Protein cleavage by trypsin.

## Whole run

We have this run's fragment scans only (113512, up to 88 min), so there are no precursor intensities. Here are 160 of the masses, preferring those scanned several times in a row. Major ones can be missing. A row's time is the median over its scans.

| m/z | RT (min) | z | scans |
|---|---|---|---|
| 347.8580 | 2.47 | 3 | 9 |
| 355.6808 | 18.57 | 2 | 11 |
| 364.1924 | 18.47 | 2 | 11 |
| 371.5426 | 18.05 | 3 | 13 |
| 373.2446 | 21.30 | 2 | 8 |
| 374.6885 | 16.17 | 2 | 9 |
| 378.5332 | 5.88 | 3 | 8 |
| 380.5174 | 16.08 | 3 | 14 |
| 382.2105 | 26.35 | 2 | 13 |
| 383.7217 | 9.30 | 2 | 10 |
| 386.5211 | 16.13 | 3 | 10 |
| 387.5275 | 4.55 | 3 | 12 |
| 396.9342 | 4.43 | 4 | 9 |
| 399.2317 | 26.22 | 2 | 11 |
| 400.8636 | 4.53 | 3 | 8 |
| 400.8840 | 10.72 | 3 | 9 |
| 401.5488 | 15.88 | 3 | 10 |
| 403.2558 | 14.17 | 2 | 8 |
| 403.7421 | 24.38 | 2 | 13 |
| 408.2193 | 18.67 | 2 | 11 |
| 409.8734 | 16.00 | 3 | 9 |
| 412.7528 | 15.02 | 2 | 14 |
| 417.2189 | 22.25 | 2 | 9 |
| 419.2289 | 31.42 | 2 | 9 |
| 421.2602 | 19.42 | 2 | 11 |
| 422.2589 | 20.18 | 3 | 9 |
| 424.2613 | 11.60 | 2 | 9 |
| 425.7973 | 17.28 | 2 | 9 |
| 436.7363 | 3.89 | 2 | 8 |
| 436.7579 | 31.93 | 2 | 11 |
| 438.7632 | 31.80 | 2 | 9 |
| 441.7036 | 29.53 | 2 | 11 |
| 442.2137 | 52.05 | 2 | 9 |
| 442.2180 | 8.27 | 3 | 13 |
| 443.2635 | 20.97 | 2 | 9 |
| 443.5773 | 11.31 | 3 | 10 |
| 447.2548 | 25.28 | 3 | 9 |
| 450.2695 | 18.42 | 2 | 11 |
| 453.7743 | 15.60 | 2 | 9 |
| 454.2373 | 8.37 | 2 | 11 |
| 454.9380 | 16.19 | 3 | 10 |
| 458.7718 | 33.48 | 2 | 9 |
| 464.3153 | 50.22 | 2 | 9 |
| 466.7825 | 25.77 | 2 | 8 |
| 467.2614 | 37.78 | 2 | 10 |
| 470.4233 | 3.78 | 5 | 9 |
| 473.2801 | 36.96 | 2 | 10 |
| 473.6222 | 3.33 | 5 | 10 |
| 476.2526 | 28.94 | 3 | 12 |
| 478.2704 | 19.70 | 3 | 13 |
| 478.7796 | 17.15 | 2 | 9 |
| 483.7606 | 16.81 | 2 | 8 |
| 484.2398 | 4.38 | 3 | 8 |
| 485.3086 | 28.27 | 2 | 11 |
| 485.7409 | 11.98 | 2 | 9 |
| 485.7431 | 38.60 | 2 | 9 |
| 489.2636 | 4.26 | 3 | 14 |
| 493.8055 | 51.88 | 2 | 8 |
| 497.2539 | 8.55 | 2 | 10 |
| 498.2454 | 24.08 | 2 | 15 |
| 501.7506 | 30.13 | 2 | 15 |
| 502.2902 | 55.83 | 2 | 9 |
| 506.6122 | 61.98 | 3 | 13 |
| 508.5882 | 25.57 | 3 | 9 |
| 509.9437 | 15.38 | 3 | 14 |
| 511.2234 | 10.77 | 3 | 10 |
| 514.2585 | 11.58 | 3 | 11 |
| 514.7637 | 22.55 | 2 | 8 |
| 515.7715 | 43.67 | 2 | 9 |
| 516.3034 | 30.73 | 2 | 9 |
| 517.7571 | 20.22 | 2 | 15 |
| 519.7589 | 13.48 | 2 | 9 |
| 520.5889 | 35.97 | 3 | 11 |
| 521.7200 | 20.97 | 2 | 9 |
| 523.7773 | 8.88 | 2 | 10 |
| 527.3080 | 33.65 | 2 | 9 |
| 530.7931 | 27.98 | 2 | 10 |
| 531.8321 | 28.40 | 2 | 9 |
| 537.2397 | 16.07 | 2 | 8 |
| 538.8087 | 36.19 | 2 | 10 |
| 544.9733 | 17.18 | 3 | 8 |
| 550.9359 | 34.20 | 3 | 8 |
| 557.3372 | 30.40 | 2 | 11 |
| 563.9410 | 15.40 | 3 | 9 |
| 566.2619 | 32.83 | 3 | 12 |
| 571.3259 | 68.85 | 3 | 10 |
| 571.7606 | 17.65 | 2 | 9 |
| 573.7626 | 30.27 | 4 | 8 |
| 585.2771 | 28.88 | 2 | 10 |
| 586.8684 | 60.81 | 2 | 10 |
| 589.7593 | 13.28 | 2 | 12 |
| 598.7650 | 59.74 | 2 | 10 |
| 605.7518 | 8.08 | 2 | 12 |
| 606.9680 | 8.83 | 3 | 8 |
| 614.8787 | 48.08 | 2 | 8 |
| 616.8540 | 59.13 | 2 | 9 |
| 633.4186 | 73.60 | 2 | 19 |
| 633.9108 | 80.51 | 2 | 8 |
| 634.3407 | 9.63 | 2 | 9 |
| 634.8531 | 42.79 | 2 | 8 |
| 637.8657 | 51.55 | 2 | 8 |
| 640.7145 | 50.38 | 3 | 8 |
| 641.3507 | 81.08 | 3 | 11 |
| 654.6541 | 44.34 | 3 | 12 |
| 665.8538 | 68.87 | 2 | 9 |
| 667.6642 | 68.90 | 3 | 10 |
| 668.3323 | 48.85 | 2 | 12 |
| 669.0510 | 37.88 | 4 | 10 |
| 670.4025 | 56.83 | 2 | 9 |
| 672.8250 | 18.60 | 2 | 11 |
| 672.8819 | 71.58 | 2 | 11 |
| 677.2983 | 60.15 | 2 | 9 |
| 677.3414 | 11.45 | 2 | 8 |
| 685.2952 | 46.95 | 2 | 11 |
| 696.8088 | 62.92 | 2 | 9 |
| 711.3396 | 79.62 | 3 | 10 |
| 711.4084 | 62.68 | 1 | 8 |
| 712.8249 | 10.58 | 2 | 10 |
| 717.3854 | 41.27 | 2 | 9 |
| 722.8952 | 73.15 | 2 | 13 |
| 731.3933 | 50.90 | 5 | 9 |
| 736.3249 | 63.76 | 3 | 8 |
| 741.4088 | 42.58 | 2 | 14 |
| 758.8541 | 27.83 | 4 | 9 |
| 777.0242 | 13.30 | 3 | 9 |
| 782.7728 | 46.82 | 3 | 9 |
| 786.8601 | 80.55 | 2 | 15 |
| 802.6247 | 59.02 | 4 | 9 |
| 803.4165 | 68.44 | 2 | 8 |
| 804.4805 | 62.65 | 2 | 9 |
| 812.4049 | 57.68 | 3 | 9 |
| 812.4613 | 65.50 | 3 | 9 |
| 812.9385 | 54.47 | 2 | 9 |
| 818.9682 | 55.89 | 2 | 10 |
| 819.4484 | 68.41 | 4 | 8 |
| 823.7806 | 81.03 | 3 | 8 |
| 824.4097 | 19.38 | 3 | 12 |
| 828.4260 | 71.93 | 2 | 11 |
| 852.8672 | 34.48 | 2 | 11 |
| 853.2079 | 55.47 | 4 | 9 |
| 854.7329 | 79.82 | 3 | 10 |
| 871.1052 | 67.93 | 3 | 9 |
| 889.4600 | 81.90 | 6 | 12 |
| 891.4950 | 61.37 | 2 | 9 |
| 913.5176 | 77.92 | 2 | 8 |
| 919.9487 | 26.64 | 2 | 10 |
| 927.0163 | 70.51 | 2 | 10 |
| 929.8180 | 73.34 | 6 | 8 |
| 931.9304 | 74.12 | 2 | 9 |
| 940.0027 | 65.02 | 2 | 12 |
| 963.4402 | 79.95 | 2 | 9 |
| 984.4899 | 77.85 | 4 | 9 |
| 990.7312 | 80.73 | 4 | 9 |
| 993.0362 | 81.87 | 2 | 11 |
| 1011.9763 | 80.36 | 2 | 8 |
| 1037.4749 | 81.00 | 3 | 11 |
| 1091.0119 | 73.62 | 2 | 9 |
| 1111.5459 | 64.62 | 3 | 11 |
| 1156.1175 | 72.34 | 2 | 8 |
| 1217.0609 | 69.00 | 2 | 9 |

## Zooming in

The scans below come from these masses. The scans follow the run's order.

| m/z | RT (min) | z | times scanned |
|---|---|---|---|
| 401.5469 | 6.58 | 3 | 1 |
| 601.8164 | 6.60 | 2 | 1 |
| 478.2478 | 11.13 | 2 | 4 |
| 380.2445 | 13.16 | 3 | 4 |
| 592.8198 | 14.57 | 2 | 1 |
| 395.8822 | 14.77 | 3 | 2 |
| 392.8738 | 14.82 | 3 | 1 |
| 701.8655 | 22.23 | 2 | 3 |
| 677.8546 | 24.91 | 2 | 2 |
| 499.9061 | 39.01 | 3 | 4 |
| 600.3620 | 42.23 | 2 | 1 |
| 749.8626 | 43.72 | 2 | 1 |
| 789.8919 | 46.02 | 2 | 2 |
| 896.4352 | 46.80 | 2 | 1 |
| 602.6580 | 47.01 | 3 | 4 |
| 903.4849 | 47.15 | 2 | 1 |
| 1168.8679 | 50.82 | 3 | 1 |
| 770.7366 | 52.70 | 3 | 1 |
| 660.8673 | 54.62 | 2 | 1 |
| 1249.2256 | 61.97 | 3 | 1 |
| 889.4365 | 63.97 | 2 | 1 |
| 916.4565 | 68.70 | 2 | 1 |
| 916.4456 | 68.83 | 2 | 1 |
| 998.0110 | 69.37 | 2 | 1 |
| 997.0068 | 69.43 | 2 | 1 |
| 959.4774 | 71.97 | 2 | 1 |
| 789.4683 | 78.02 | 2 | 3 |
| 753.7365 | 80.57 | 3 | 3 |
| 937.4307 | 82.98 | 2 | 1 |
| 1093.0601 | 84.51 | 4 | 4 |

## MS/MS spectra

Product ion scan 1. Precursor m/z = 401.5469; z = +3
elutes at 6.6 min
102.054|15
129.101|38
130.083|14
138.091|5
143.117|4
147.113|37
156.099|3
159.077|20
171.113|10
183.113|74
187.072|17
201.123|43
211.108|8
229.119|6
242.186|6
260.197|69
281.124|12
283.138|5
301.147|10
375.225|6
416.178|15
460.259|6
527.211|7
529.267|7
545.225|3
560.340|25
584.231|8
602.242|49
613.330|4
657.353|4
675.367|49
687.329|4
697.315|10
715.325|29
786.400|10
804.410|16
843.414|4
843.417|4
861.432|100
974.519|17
Fragment ions:
mz,ion
102.054,a1
143.117,int. LG-CO
147.113,y1
159.077,int. GE-CO
171.113,int. LG
187.072,int. GE
201.123,a2
211.108,b2-H2O
229.119,b2
242.186,y2-H2O
260.197,y2
375.225,y3
416.178,int. DGKD
560.340,y5
657.353,y6-H2O
675.367,y6
786.400,y7-H2O
804.410,y7
843.417,y8-H2O
861.432,y8
974.519,y9
ID: EVLGEDGKDIK
Confidence: 99%
Could also be: none in contention

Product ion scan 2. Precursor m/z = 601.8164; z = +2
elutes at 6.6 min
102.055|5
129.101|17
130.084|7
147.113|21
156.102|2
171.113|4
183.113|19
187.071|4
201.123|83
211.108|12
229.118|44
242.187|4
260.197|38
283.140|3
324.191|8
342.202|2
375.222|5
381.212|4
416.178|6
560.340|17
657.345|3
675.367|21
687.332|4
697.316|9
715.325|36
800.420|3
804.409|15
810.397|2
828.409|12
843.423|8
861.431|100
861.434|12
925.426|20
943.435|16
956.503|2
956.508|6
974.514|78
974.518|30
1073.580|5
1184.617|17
Same neutral mass as scan 1, at another charge and at about the same time. Recurring here: that scan's y1, y2, y3, y5, y6, y7, y8 and y9.
Fragment ions:
mz,ion
102.055,a1
129.101,y1-H2O
130.084,y1-NH3
147.113,y1
171.113,int. LG
187.071,int. GE
201.123,a2
211.108,b2-H2O
229.118,b2
242.187,y2-H2O
260.197,y2
324.191,b3-H2O
342.202,b3
375.222,y3
381.212,b4-H2O
416.178,int. DGKD
560.340,y5
675.367,y6
804.409,y7
810.397,b8-H2O
828.409,b8
843.423,y8-H2O
861.431,y8
925.426,b9-H2O
943.435,b9
956.503,y9-H2O
974.514,y9
1073.580,y10
ID: EVLGEDGKDIK
Confidence: 99%
Could also be: none in contention

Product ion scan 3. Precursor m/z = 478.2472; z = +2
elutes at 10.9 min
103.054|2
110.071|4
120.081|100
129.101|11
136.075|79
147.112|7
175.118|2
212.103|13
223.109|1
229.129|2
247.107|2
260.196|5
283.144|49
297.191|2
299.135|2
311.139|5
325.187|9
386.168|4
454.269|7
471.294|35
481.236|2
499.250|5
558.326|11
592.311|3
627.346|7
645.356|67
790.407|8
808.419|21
Fragment ions:
mz,ion
120.081,imm. F
129.101,y1-H2O
136.075,imm. Y
147.112,y1
212.103,int. PN
260.196,y2
283.144,a2
299.135,int. SPN
311.139,b2
325.187,int. PNL
386.168,int. SSPN
454.269,y4-NH3
471.294,y4
558.326,y5
627.346,y6-H2O
645.356,y6
790.407,y7-H2O
808.419,y7
ID: FYSSPNLK
Confidence: 99%
Could also be: none in contention

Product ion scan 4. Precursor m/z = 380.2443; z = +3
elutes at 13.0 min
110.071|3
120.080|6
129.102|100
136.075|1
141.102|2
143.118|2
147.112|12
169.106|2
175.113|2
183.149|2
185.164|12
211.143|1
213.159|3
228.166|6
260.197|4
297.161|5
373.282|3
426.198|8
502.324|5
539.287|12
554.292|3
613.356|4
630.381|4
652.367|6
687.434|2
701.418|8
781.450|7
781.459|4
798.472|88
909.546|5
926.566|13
Fragment ions:
mz,ion
129.102,y1-H2O
147.112,y1
185.164,a2
211.143,b4-NH3^2+
213.159,b2
260.197,y2
373.282,y3
426.198,int. PAQE
502.324,y4
613.356,y5-NH3
630.381,y5
652.367,int. PAQELL
701.418,y6
781.450,y7-NH3
798.472,y7
909.546,y8-NH3
926.566,y8
ID: IVKPAQELLK
Confidence: 99%
Could also be: none in contention

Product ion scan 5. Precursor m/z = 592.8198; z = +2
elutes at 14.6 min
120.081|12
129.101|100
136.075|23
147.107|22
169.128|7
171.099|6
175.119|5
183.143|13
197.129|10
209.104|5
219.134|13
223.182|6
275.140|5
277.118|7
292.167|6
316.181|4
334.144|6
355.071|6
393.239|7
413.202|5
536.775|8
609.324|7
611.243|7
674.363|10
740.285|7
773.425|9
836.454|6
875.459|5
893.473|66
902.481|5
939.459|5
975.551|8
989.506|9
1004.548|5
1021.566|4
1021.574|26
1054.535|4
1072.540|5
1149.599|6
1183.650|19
Fragment ions:
mz,ion
120.081,imm. F
129.101,y1-H2O
136.075,imm. Y
275.140,b2-NH3
292.167,b2
609.324,y5
836.454,y7
875.459,y8-H2O
893.473,y8
939.459,b8
1004.548,y9-NH3
1021.566,y9
ID: YKGNLSEFVK
Confidence: 99%
Could also be: none in contention

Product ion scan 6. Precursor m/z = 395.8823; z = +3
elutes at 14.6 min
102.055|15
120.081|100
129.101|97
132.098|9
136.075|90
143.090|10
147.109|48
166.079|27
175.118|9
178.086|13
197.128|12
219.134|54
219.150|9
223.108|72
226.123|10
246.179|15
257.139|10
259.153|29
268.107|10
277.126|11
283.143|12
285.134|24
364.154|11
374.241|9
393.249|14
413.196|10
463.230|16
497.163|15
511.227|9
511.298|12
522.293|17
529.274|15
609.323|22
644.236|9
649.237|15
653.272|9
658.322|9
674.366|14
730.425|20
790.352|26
Fragment ions:
mz,ion
102.055,imm. E
120.081,imm. F
129.101,y1-H2O
136.075,imm. Y
197.128,y3^2+
246.179,y2
393.249,y3
463.230,b4
522.293,y4
609.323,y5
ID: YKGNLSEFVK with an M+1 precursor
Confidence: 95%
Could also be: none in contention

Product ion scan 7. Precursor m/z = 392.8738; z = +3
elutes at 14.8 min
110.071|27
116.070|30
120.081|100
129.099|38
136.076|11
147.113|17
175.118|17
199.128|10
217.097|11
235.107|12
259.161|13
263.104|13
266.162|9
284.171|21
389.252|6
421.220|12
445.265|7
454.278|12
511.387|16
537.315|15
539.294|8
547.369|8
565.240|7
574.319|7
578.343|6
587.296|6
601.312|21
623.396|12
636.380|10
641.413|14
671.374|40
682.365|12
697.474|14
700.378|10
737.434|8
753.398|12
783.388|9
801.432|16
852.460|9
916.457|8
Fragment ions:
mz,ion
110.071,imm. H
120.081,imm. F
147.113,y1
199.128,y3^2+
266.162,y2-H2O
284.171,y2
454.278,y4
537.315,y5-CH4SO
601.312,y5
636.380,y6-CH4SO
700.378,y6
737.434,y7-CH4SO
801.432,y7
852.460,y8-CH4SO
916.457,y8
ID: IFDTVM[Oxidation]GIHK
Confidence: 99%
Could also be: none in contention

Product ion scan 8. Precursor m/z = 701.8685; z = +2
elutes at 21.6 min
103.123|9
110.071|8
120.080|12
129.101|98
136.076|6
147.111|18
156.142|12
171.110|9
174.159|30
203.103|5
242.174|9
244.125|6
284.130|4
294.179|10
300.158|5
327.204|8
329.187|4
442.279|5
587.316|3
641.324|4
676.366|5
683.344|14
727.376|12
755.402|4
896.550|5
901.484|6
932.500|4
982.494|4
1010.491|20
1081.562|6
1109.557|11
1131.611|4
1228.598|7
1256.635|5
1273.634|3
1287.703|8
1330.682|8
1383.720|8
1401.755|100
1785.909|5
Fragment ions:
mz,ion
120.080,imm. F
129.101,y1-H2O
147.111,y1
294.179,y2
676.366,y6
727.376,b7
982.494,a10
1010.491,b10
1081.562,a11
1109.557,b11
1131.611,y11
1256.635,b12
1287.703,y12
ID: DRPTGSLPGEVFK
Confidence: 99%
Could also be: none in contention

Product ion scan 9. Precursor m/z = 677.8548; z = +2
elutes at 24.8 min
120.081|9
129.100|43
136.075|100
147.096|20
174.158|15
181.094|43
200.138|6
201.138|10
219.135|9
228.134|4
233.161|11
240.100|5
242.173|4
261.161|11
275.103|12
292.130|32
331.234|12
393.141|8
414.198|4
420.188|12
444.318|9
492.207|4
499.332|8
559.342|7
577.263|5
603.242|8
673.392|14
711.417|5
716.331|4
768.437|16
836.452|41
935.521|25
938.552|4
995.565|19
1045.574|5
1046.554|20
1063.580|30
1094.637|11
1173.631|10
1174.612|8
Fragment ions:
mz,ion
136.075,imm. Y
200.138,int. QV-CO
228.134,int. QV
275.103,b2-NH3
292.130,b2
331.234,y3
393.141,int. YND
414.198,int. NDIA
420.188,b3
444.318,y4
492.207,int. VYND
559.342,y5
673.392,y6
836.452,y7
935.521,y8
1045.574,y9-H2O
1046.554,y9-NH3
1063.580,y9
1173.631,y10-H2O
1174.612,y10-NH3
ID: YQQVYNDIALK
Confidence: 99%
Could also be: none in contention

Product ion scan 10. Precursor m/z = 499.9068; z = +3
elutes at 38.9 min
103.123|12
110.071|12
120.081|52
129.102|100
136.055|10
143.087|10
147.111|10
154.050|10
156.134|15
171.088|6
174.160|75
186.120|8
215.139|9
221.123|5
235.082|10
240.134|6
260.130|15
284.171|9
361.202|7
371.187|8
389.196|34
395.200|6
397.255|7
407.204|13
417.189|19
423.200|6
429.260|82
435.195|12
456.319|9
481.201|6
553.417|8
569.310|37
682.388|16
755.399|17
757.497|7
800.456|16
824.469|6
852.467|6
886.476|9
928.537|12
Fragment ions:
mz,ion
110.071,imm. H
120.081,imm. F
129.102,y1-H2O
147.111,y1
284.171,y2
397.255,y3
423.200,int. GDLH
682.388,y6
886.476,y8
ID: SM[Oxidation]FTEGFLGDLHK
Confidence: 55%
Could also be: TM[Oxidation]FSEGFLGDLHK (35%)

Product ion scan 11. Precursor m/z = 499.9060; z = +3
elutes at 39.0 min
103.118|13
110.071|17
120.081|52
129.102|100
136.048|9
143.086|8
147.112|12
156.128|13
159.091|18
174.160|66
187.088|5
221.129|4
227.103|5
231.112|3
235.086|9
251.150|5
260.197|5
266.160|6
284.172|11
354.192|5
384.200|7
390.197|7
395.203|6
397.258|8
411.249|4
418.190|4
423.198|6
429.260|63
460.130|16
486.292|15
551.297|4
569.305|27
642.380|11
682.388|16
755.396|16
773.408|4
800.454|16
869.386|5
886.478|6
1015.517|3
Fragment ions:
mz,ion
110.071,imm. H
120.081,imm. F
129.102,y1-H2O
147.112,y1
266.160,y2-H2O
284.172,y2
397.258,y3
423.198,int. GDLH
551.297,y5-H2O
569.305,y5
682.388,y6
886.478,y8
1015.517,y9
ID: SM[Oxidation]FTEGFLGDLHK
Confidence: 55%
Could also be: TM[Oxidation]FSEGFLGDLHK (40%)

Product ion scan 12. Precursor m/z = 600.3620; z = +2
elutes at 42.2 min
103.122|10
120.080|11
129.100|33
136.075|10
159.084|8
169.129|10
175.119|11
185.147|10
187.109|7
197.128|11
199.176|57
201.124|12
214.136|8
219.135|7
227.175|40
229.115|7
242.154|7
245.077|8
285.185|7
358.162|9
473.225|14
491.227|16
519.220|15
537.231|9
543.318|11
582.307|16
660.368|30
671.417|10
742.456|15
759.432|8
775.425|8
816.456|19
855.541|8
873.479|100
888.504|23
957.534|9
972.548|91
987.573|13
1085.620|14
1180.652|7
Fragment ions:
mz,ion
175.119,y1
187.109,int. VS
227.175,b2
543.318,y11^2+
660.368,y6
759.432,y7
816.456,y8
873.479,y9
972.548,y10
1085.620,y11
ID: ILVGGVGELVSR with an M+1 precursor
Confidence: 99%
Could also be: none in contention

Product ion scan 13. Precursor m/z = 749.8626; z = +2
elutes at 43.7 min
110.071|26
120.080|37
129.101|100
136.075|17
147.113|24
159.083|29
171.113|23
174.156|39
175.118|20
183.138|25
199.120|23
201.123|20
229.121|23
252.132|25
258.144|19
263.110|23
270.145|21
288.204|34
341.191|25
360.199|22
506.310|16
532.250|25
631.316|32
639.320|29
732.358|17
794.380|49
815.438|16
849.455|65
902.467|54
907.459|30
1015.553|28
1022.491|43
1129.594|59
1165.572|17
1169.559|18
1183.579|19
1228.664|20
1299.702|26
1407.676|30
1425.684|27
Fragment ions:
mz,ion
120.080,imm. F
136.075,imm. Y
175.118,y1
201.123,a2
229.121,b2
360.199,y3
532.250,y5
631.316,y6
794.380,y7
907.459,y8
1022.491,y9
1169.559,y10
ID: IDTFDLYVGDGQR
Confidence: 99%
Could also be: none in contention

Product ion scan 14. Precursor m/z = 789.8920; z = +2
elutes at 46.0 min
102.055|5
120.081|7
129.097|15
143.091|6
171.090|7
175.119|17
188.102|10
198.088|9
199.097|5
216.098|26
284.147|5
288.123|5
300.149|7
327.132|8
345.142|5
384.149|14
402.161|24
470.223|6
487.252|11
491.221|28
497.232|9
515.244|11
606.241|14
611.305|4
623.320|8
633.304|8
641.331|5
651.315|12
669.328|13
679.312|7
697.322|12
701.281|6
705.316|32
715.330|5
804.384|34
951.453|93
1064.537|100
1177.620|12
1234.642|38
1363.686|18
Fragment ions:
mz,ion
102.055,imm. E
120.081,imm. F
175.119,y1
188.102,a2
198.088,b2-H2O
216.098,b2
327.132,b3-H2O
345.142,b3
384.149,b4-H2O
402.161,b4
487.252,a5
491.221,y4
497.232,b5-H2O
515.244,b5
606.241,y5
611.305,b6-NH3
705.316,y6
804.384,y7
951.453,y8
1064.537,y9
1177.620,y10
1234.642,y11
1363.686,y12
ID: NTEGIIFVVDSNDR
Confidence: 99%
Could also be: none in contention

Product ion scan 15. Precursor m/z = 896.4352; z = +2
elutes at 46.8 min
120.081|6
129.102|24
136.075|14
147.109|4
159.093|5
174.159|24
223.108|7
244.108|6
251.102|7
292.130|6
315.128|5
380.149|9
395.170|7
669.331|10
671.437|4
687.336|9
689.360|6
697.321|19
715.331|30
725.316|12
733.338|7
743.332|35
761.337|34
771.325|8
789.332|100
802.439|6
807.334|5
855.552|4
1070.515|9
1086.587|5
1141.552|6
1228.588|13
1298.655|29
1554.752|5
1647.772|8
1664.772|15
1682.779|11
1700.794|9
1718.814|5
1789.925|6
Fragment ions:
mz,ion
120.081,imm. F
129.102,y1-H2O
136.075,imm. Y
159.093,imm. W
1070.515,y9
1141.552,y10
1228.588,y11
ID: VTYQASASTDVSTWFK with an M+1 precursor
Confidence: 60%
Could also be: anything else (40%)

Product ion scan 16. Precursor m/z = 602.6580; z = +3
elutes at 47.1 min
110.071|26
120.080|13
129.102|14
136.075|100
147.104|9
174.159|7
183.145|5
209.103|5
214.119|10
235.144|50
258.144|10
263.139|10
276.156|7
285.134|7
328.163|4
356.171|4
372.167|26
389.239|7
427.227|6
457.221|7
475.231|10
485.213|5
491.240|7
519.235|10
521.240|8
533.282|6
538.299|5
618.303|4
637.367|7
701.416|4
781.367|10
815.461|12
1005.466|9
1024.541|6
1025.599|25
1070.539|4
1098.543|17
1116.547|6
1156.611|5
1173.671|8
Fragment ions:
mz,ion
110.071,imm. H
120.080,imm. F
129.102,y1-H2O
136.075,imm. Y
209.103,int. AH
214.119,int. NV
235.144,a2
258.144,y2-H2O
263.139,b2
276.156,y2
285.134,int. HF
328.163,int. NVN
356.171,int. AHF
372.167,int. YAH
389.239,y3
427.227,int. NVNV
519.235,int. YAHF
538.299,int. PINVN
637.367,int. PINVNV
701.416,y6
781.367,b6
815.461,y7
1025.599,y9
ID: YVYAHFPINVNVIEK
Confidence: 90%
Could also be: none in contention

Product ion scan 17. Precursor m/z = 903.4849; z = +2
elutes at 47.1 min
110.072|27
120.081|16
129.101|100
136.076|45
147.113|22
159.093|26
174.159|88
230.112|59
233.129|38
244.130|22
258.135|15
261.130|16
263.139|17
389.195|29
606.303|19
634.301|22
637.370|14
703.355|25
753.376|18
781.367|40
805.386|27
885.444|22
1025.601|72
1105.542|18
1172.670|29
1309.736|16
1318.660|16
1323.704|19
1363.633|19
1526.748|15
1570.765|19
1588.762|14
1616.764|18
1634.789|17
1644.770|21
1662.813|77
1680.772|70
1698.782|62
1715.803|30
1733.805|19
The same neutral mass as scan 16, at another charge and at about the same time. Shared peaks include scan 16's b2, b6 and y9.
Fragment ions:
mz,ion
110.072,imm. H
120.081,imm. F
136.076,imm. Y
147.113,y1
263.139,b2
606.303,a5
634.301,b5
637.370,int. PINVNV
753.376,a6
781.367,b6
1025.601,y9
1105.542,b9
1172.670,y10
1309.736,y11
1318.660,b11
ID: YVYAHFPINVNVIEK
Confidence: 95%
Could also be: none in contention

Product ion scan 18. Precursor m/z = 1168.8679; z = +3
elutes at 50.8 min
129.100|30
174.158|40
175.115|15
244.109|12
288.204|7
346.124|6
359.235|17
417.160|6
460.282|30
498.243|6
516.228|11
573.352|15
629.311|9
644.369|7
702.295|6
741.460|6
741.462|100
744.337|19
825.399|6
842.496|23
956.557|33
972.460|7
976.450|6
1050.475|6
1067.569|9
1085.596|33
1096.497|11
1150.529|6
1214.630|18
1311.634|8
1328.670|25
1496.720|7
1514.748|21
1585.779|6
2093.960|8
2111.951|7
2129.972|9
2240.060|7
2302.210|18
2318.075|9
Fragment ions:
mz,ion
288.204,y2
346.124,int. SEE
359.235,y3
417.160,int. ASEE
460.282,y4
516.228,b5
629.311,b6
741.462,y7
744.337,b7
825.399,b8-H2O
842.496,y8
956.557,y9
972.460,b9
1067.569,y10-H2O
1085.596,y10
1214.630,y11
1311.634,y12-NH3
1328.670,y12
1496.720,y14-H2O
1514.748,y14
1585.779,y15
ID: VASEEIDVEDELTNEDEAGENEENTPALTAIR with an M+2 precursor
Confidence: 80%
Could also be: VASEEIDVEDELTNEDEAGENEENTPALTALR with an M+2 precursor (10%)

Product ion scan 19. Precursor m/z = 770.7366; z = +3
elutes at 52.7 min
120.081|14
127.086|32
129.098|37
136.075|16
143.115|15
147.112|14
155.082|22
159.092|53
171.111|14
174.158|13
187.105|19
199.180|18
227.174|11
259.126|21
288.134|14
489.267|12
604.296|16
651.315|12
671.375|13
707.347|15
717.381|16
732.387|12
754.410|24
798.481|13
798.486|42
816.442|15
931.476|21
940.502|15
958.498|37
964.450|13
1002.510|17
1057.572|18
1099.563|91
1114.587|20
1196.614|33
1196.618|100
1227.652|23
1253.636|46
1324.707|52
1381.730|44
Fragment ions:
mz,ion
127.086,int. GP-CO
147.112,y1
155.082,int. GP
159.092,imm. W
171.111,int. VA
288.134,int. TW
489.267,y5
604.296,y6
671.375,b7
717.381,y7
754.410,b8-H2O
816.442,y8
931.476,y9
940.502,b9-H2O
958.498,b9
1002.510,y10
1057.572,b10
1099.563,y11
1114.587,b11
1196.614,y12
1253.636,y13
ID: KVADSGITWVGPPADVIDAVGDK
Confidence: 99%
Could also be: none in contention

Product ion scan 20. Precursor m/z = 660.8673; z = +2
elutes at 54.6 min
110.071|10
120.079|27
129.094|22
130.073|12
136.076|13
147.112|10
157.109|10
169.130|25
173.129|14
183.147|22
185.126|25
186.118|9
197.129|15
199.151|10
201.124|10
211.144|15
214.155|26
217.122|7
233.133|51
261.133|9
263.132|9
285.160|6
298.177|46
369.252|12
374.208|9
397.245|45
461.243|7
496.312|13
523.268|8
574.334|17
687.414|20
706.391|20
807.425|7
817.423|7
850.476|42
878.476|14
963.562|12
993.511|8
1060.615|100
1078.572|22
Fragment ions:
mz,ion
136.076,imm. Y
157.109,y1-H2O
197.129,b2-CH4SO
233.133,a2
374.208,int. PLY
461.243,y4
574.334,y5
687.414,y6
850.476,y7
963.562,y8
1060.615,y9
ID: M[Oxidation]LPLYLLTNAR
Confidence: 90%
Could also be: none in contention

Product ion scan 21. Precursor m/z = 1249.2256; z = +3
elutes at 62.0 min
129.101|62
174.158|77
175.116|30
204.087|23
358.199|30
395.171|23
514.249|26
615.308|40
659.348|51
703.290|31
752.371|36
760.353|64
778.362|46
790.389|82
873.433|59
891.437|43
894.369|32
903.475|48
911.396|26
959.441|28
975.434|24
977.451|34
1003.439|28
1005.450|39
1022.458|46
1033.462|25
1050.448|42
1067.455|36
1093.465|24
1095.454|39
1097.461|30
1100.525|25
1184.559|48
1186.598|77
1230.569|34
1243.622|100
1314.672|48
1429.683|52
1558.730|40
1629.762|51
Fragment ions: no ion series assigned
ID: no reliable match

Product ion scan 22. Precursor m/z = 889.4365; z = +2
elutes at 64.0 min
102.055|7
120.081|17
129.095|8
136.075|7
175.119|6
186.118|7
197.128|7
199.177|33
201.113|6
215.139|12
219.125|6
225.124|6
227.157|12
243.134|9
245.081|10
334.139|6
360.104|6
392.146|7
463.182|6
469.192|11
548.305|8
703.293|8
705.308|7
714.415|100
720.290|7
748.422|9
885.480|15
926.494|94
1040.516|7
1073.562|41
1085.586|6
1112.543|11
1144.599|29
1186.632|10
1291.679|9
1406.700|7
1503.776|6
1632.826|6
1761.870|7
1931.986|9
Fragment ions:
mz,ion
102.055,a1
120.081,imm. F
175.119,y1
215.139,a2
225.124,b2-H2O
243.134,b2
334.139,int. DFA
392.146,int. EDF
463.182,int. EDFA
469.192,b4-H2O
705.308,b6
714.415,y6
926.494,y8
1073.562,y9
1144.599,y10
1291.679,y11
1406.700,y12
ID: ELEDFAFPDPETIVR
Confidence: 99%
Could also be: none in contention

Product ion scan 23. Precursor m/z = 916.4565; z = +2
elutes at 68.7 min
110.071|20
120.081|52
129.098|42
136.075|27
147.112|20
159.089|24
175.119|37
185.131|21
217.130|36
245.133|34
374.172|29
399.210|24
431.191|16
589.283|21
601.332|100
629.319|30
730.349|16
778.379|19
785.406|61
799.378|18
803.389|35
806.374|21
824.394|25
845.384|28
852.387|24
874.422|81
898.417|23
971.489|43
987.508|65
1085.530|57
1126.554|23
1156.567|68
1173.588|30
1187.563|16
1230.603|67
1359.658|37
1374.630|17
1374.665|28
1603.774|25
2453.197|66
Fragment ions:
mz,ion
120.081,imm. F
159.089,imm. W
175.119,y1
374.172,y3-NH3
431.191,int. PFEG
601.332,y5
803.389,y7
845.384,b7
874.422,y8
987.508,y9
1156.567,y10-NH3
1173.588,y10
1230.603,y11
1359.658,y12
1603.774,y14
ID: IDPFEGWIASDPITDR
Confidence: 90%
Could also be: none in contention

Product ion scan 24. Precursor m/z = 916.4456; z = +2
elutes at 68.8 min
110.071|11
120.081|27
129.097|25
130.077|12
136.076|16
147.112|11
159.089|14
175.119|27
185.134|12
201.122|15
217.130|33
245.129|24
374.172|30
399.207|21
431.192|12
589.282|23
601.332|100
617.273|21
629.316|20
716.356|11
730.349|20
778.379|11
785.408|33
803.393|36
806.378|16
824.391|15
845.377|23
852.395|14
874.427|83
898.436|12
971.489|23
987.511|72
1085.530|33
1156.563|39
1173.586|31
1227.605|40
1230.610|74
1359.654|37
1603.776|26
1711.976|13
Same precursor as scan 23 and at about the same time. The peaks in common include that scan's y5, y7, y8, y9, y10, y11, y12 and y14.
Fragment ions:
mz,ion
120.081,imm. F
159.089,imm. W
175.119,y1
201.122,a2
245.129,int. PF
374.172,int. PFE
431.192,int. PFEG
601.332,y5
617.273,int. PFEGW
716.356,y6
803.393,y7
845.377,b7
874.427,y8
987.511,y9
1156.563,y10-NH3
1173.586,y10
1230.610,y11
1359.654,y12
1603.776,y14
ID: IDPFEGWIASDPITDR
Confidence: 99%
Could also be: none in contention
Probably co-isolated: AANDSFAANWGVMVSHR, charge 2, m/z 916.93; its peaks: y3 399.207, y5 629.316, y7 785.408, y8 971.489, y9 1085.530, y11 1227.605

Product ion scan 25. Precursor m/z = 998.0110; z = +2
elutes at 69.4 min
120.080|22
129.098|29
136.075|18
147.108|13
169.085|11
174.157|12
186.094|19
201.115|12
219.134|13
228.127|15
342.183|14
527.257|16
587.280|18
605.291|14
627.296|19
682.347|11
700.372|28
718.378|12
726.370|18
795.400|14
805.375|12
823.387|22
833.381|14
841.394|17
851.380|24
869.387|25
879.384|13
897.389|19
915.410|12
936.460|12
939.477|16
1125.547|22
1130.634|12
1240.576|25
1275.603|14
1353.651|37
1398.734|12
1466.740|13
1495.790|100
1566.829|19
Fragment ions:
mz,ion
120.080,imm. F
682.347,y6
939.477,y9
1125.547,y11
1240.576,y12
1353.651,y13
1398.734,b14
1466.740,y14
ID: GQLDLILDGEGSLSDFSVK with an M+2 precursor
Confidence: 90%
Could also be: none in contention

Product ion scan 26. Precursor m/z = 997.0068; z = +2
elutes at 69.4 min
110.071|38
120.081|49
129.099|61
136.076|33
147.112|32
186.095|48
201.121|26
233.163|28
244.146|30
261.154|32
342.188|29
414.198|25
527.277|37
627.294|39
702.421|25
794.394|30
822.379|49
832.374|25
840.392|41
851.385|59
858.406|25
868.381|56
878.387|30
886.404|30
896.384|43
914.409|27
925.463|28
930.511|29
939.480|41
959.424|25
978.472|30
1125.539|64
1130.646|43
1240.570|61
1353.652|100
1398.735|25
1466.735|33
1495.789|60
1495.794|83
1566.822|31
Fragment ions:
mz,ion
120.081,imm. F
147.112,y1
414.198,b4
527.277,b5
939.480,y9
1125.539,y11
1240.570,y12
1353.652,y13
1466.735,y14
ID: GQLDLILDGEGSLSDFSVK
Confidence: 90%
Could also be: none in contention

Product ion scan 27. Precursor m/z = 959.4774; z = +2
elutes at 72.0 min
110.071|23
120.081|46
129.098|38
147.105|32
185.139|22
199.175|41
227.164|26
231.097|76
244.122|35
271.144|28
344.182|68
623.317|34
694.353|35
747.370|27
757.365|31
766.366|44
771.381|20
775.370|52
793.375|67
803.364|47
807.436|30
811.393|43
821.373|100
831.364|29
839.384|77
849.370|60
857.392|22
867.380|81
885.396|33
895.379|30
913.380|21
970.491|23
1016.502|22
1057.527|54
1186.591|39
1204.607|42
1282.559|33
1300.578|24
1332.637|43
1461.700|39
Fragment ions:
mz,ion
120.081,imm. F
231.097,b2
344.182,b3
623.317,y6
694.353,y7
807.436,y8
970.491,y9
1057.527,y10
1186.591,y11-H2O
1204.607,y11
1332.637,y12
1461.700,y13
ID: TELIEQFSYLAGNAFSK
Confidence: 90%
Could also be: none in contention

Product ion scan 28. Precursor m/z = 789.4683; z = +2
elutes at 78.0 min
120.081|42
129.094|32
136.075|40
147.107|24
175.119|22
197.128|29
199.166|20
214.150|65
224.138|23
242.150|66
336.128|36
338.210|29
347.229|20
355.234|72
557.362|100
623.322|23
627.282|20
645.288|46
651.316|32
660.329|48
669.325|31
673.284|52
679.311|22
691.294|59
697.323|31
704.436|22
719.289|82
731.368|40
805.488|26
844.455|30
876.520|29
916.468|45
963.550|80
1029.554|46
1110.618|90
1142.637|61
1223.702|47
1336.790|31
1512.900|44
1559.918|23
Fragment ions:
mz,ion
120.081,imm. F
224.138,b2-H2O
242.150,b2
338.210,b3-NH3
347.229,y3
355.234,b3
557.362,y5
704.436,y6
805.488,y7
876.520,y8
963.550,y9
1110.618,y10
1223.702,y11
1336.790,y12
ID: QLLLFSATFPITVK
Confidence: 99%
Could also be: none in contention

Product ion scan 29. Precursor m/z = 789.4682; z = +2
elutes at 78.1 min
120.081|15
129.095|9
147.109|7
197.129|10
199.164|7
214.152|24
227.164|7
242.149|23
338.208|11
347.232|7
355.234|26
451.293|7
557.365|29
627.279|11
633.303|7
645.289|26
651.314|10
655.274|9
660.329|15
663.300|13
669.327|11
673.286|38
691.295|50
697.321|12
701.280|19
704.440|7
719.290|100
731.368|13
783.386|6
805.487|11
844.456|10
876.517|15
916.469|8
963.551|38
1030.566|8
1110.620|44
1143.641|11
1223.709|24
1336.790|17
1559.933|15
The same precursor as scan 28 and at about the same time. Shared peaks include scan 28's y5, y6, y7, y8, y9, y10, y11 and y12.
Fragment ions:
mz,ion
120.081,imm. F
214.152,a2
242.149,b2
338.208,b3-NH3
347.232,y3
355.234,b3
451.293,b4-NH3
557.365,y5
704.440,y6
805.487,y7
876.517,y8
963.551,y9
1110.620,y10
1223.709,y11
1336.790,y12
ID: QLLLFSATFPITVK
Confidence: 99%
Could also be: none in contention

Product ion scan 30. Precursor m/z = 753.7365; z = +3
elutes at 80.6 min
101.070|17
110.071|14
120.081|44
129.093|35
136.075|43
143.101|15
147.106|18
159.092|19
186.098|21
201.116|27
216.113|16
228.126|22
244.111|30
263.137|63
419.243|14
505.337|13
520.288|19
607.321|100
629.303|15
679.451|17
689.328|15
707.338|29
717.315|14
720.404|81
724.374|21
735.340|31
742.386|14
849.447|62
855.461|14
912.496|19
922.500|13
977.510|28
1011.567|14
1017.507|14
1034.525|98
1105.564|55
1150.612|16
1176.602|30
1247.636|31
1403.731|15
Fragment ions:
mz,ion
101.070,imm. Q
120.081,imm. F
159.092,imm. W
216.113,a2
244.111,b2
263.137,y2
419.243,y3
520.288,y4
607.321,y5
629.303,b6
720.404,y6
724.374,b7-H2O
742.386,b7
849.447,y7
855.461,b8
912.496,b9
1011.567,b10
1017.507,y9-H2O
ID: GWGQSIIIGVAAAGEEISTRPF
Confidence: 90%
Could also be: none in contention

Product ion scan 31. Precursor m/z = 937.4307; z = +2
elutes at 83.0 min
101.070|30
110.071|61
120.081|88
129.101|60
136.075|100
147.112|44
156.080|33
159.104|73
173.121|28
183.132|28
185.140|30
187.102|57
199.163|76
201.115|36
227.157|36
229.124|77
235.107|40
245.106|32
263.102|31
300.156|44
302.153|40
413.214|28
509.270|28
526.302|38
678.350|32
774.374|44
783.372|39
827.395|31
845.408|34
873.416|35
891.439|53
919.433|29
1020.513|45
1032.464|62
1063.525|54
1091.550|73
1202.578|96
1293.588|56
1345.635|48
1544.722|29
Fragment ions:
mz,ion
120.081,imm. F
129.101,y1-H2O
136.075,imm. Y
147.112,y1
235.107,a2
263.102,b2
678.350,y6
1020.513,y9
1091.550,y10
ID: DFYDELAENVSDMVVK
Confidence: 90%
Could also be: none in contention

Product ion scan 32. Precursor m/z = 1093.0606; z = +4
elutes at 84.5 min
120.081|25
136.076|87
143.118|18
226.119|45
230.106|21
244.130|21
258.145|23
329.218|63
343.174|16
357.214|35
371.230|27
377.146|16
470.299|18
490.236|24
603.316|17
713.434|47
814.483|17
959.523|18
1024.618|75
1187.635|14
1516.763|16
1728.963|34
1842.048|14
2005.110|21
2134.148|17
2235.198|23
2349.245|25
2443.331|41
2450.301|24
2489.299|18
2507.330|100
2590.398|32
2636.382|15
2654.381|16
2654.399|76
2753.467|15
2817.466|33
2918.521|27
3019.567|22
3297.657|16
Fragment ions:
mz,ion
120.081,imm. F
136.076,imm. Y
226.119,b3-H2O
244.130,b3
258.145,int. SGI
329.218,a4
357.214,b4
371.230,int. SGIL
377.146,int. FDN
470.299,b5
713.434,y7
814.483,y8
959.523,b9
1024.618,y10
1187.635,b11
1728.963,y16
1842.048,y17
2005.110,y18
2134.148,y19
2235.198,y20
2349.245,y21
2443.331,y23-CH4SO
2450.301,y22
2489.299,y23-H2O
2507.330,y23
2590.398,y24-CH4SO
2636.382,y24-H2O
2654.381,y24
2753.467,y25-CH4SO
2817.466,y25
2918.521,y26
3019.567,y27
3297.657,y29
ID: VSGILFDNIIDYTTYFGTNTEYIHGIHM[Oxidation]LPLTPASGLIR
Confidence: 99%
Could also be: none in contention

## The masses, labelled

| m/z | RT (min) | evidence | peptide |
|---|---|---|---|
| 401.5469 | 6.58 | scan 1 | EVLGEDGKDIK |
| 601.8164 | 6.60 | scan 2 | EVLGEDGKDIK |
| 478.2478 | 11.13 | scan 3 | FYSSPNLK |
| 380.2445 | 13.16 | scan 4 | IVKPAQELLK |
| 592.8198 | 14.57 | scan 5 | YKGNLSEFVK |
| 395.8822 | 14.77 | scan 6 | YKGNLSEFVK with an M+1 precursor |
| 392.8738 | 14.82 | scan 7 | IFDTVM[Oxidation]GIHK |
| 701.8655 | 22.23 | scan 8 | DRPTGSLPGEVFK |
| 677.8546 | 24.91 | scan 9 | YQQVYNDIALK |
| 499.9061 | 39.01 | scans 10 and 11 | SM[Oxidation]FTEGFLGDLHK (uncertain) |
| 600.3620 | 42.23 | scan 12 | ILVGGVGELVSR with an M+1 precursor |
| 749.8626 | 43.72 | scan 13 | IDTFDLYVGDGQR |
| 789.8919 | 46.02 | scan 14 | NTEGIIFVVDSNDR |
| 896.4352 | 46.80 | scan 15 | VTYQASASTDVSTWFK with an M+1 precursor (uncertain) |
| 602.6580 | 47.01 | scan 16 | YVYAHFPINVNVIEK |
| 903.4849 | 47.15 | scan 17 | YVYAHFPINVNVIEK |
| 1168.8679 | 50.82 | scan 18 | VASEEIDVEDELTNEDEAGENEENTPALTAIR with an M+2 precursor (I or L uncertain) |
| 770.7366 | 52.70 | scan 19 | KVADSGITWVGPPADVIDAVGDK |
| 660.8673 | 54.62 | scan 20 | M[Oxidation]LPLYLLTNAR |
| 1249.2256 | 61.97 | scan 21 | unlabelled |
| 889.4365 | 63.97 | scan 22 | ELEDFAFPDPETIVR |
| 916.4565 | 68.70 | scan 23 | IDPFEGWIASDPITDR |
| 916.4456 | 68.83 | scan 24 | IDPFEGWIASDPITDR |
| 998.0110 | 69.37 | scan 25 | GQLDLILDGEGSLSDFSVK with an M+2 precursor |
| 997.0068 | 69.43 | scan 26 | GQLDLILDGEGSLSDFSVK |
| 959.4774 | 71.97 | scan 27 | TELIEQFSYLAGNAFSK |
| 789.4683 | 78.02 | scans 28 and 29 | QLLLFSATFPITVK |
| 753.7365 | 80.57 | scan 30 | GWGQSIIIGVAAAGEEISTRPF |
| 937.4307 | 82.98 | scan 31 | DFYDELAENVSDMVVK |
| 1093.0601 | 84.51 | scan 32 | VSGILFDNIIDYTTYFGTNTEYIHGIHM[Oxidation]LPLTPASGLIR |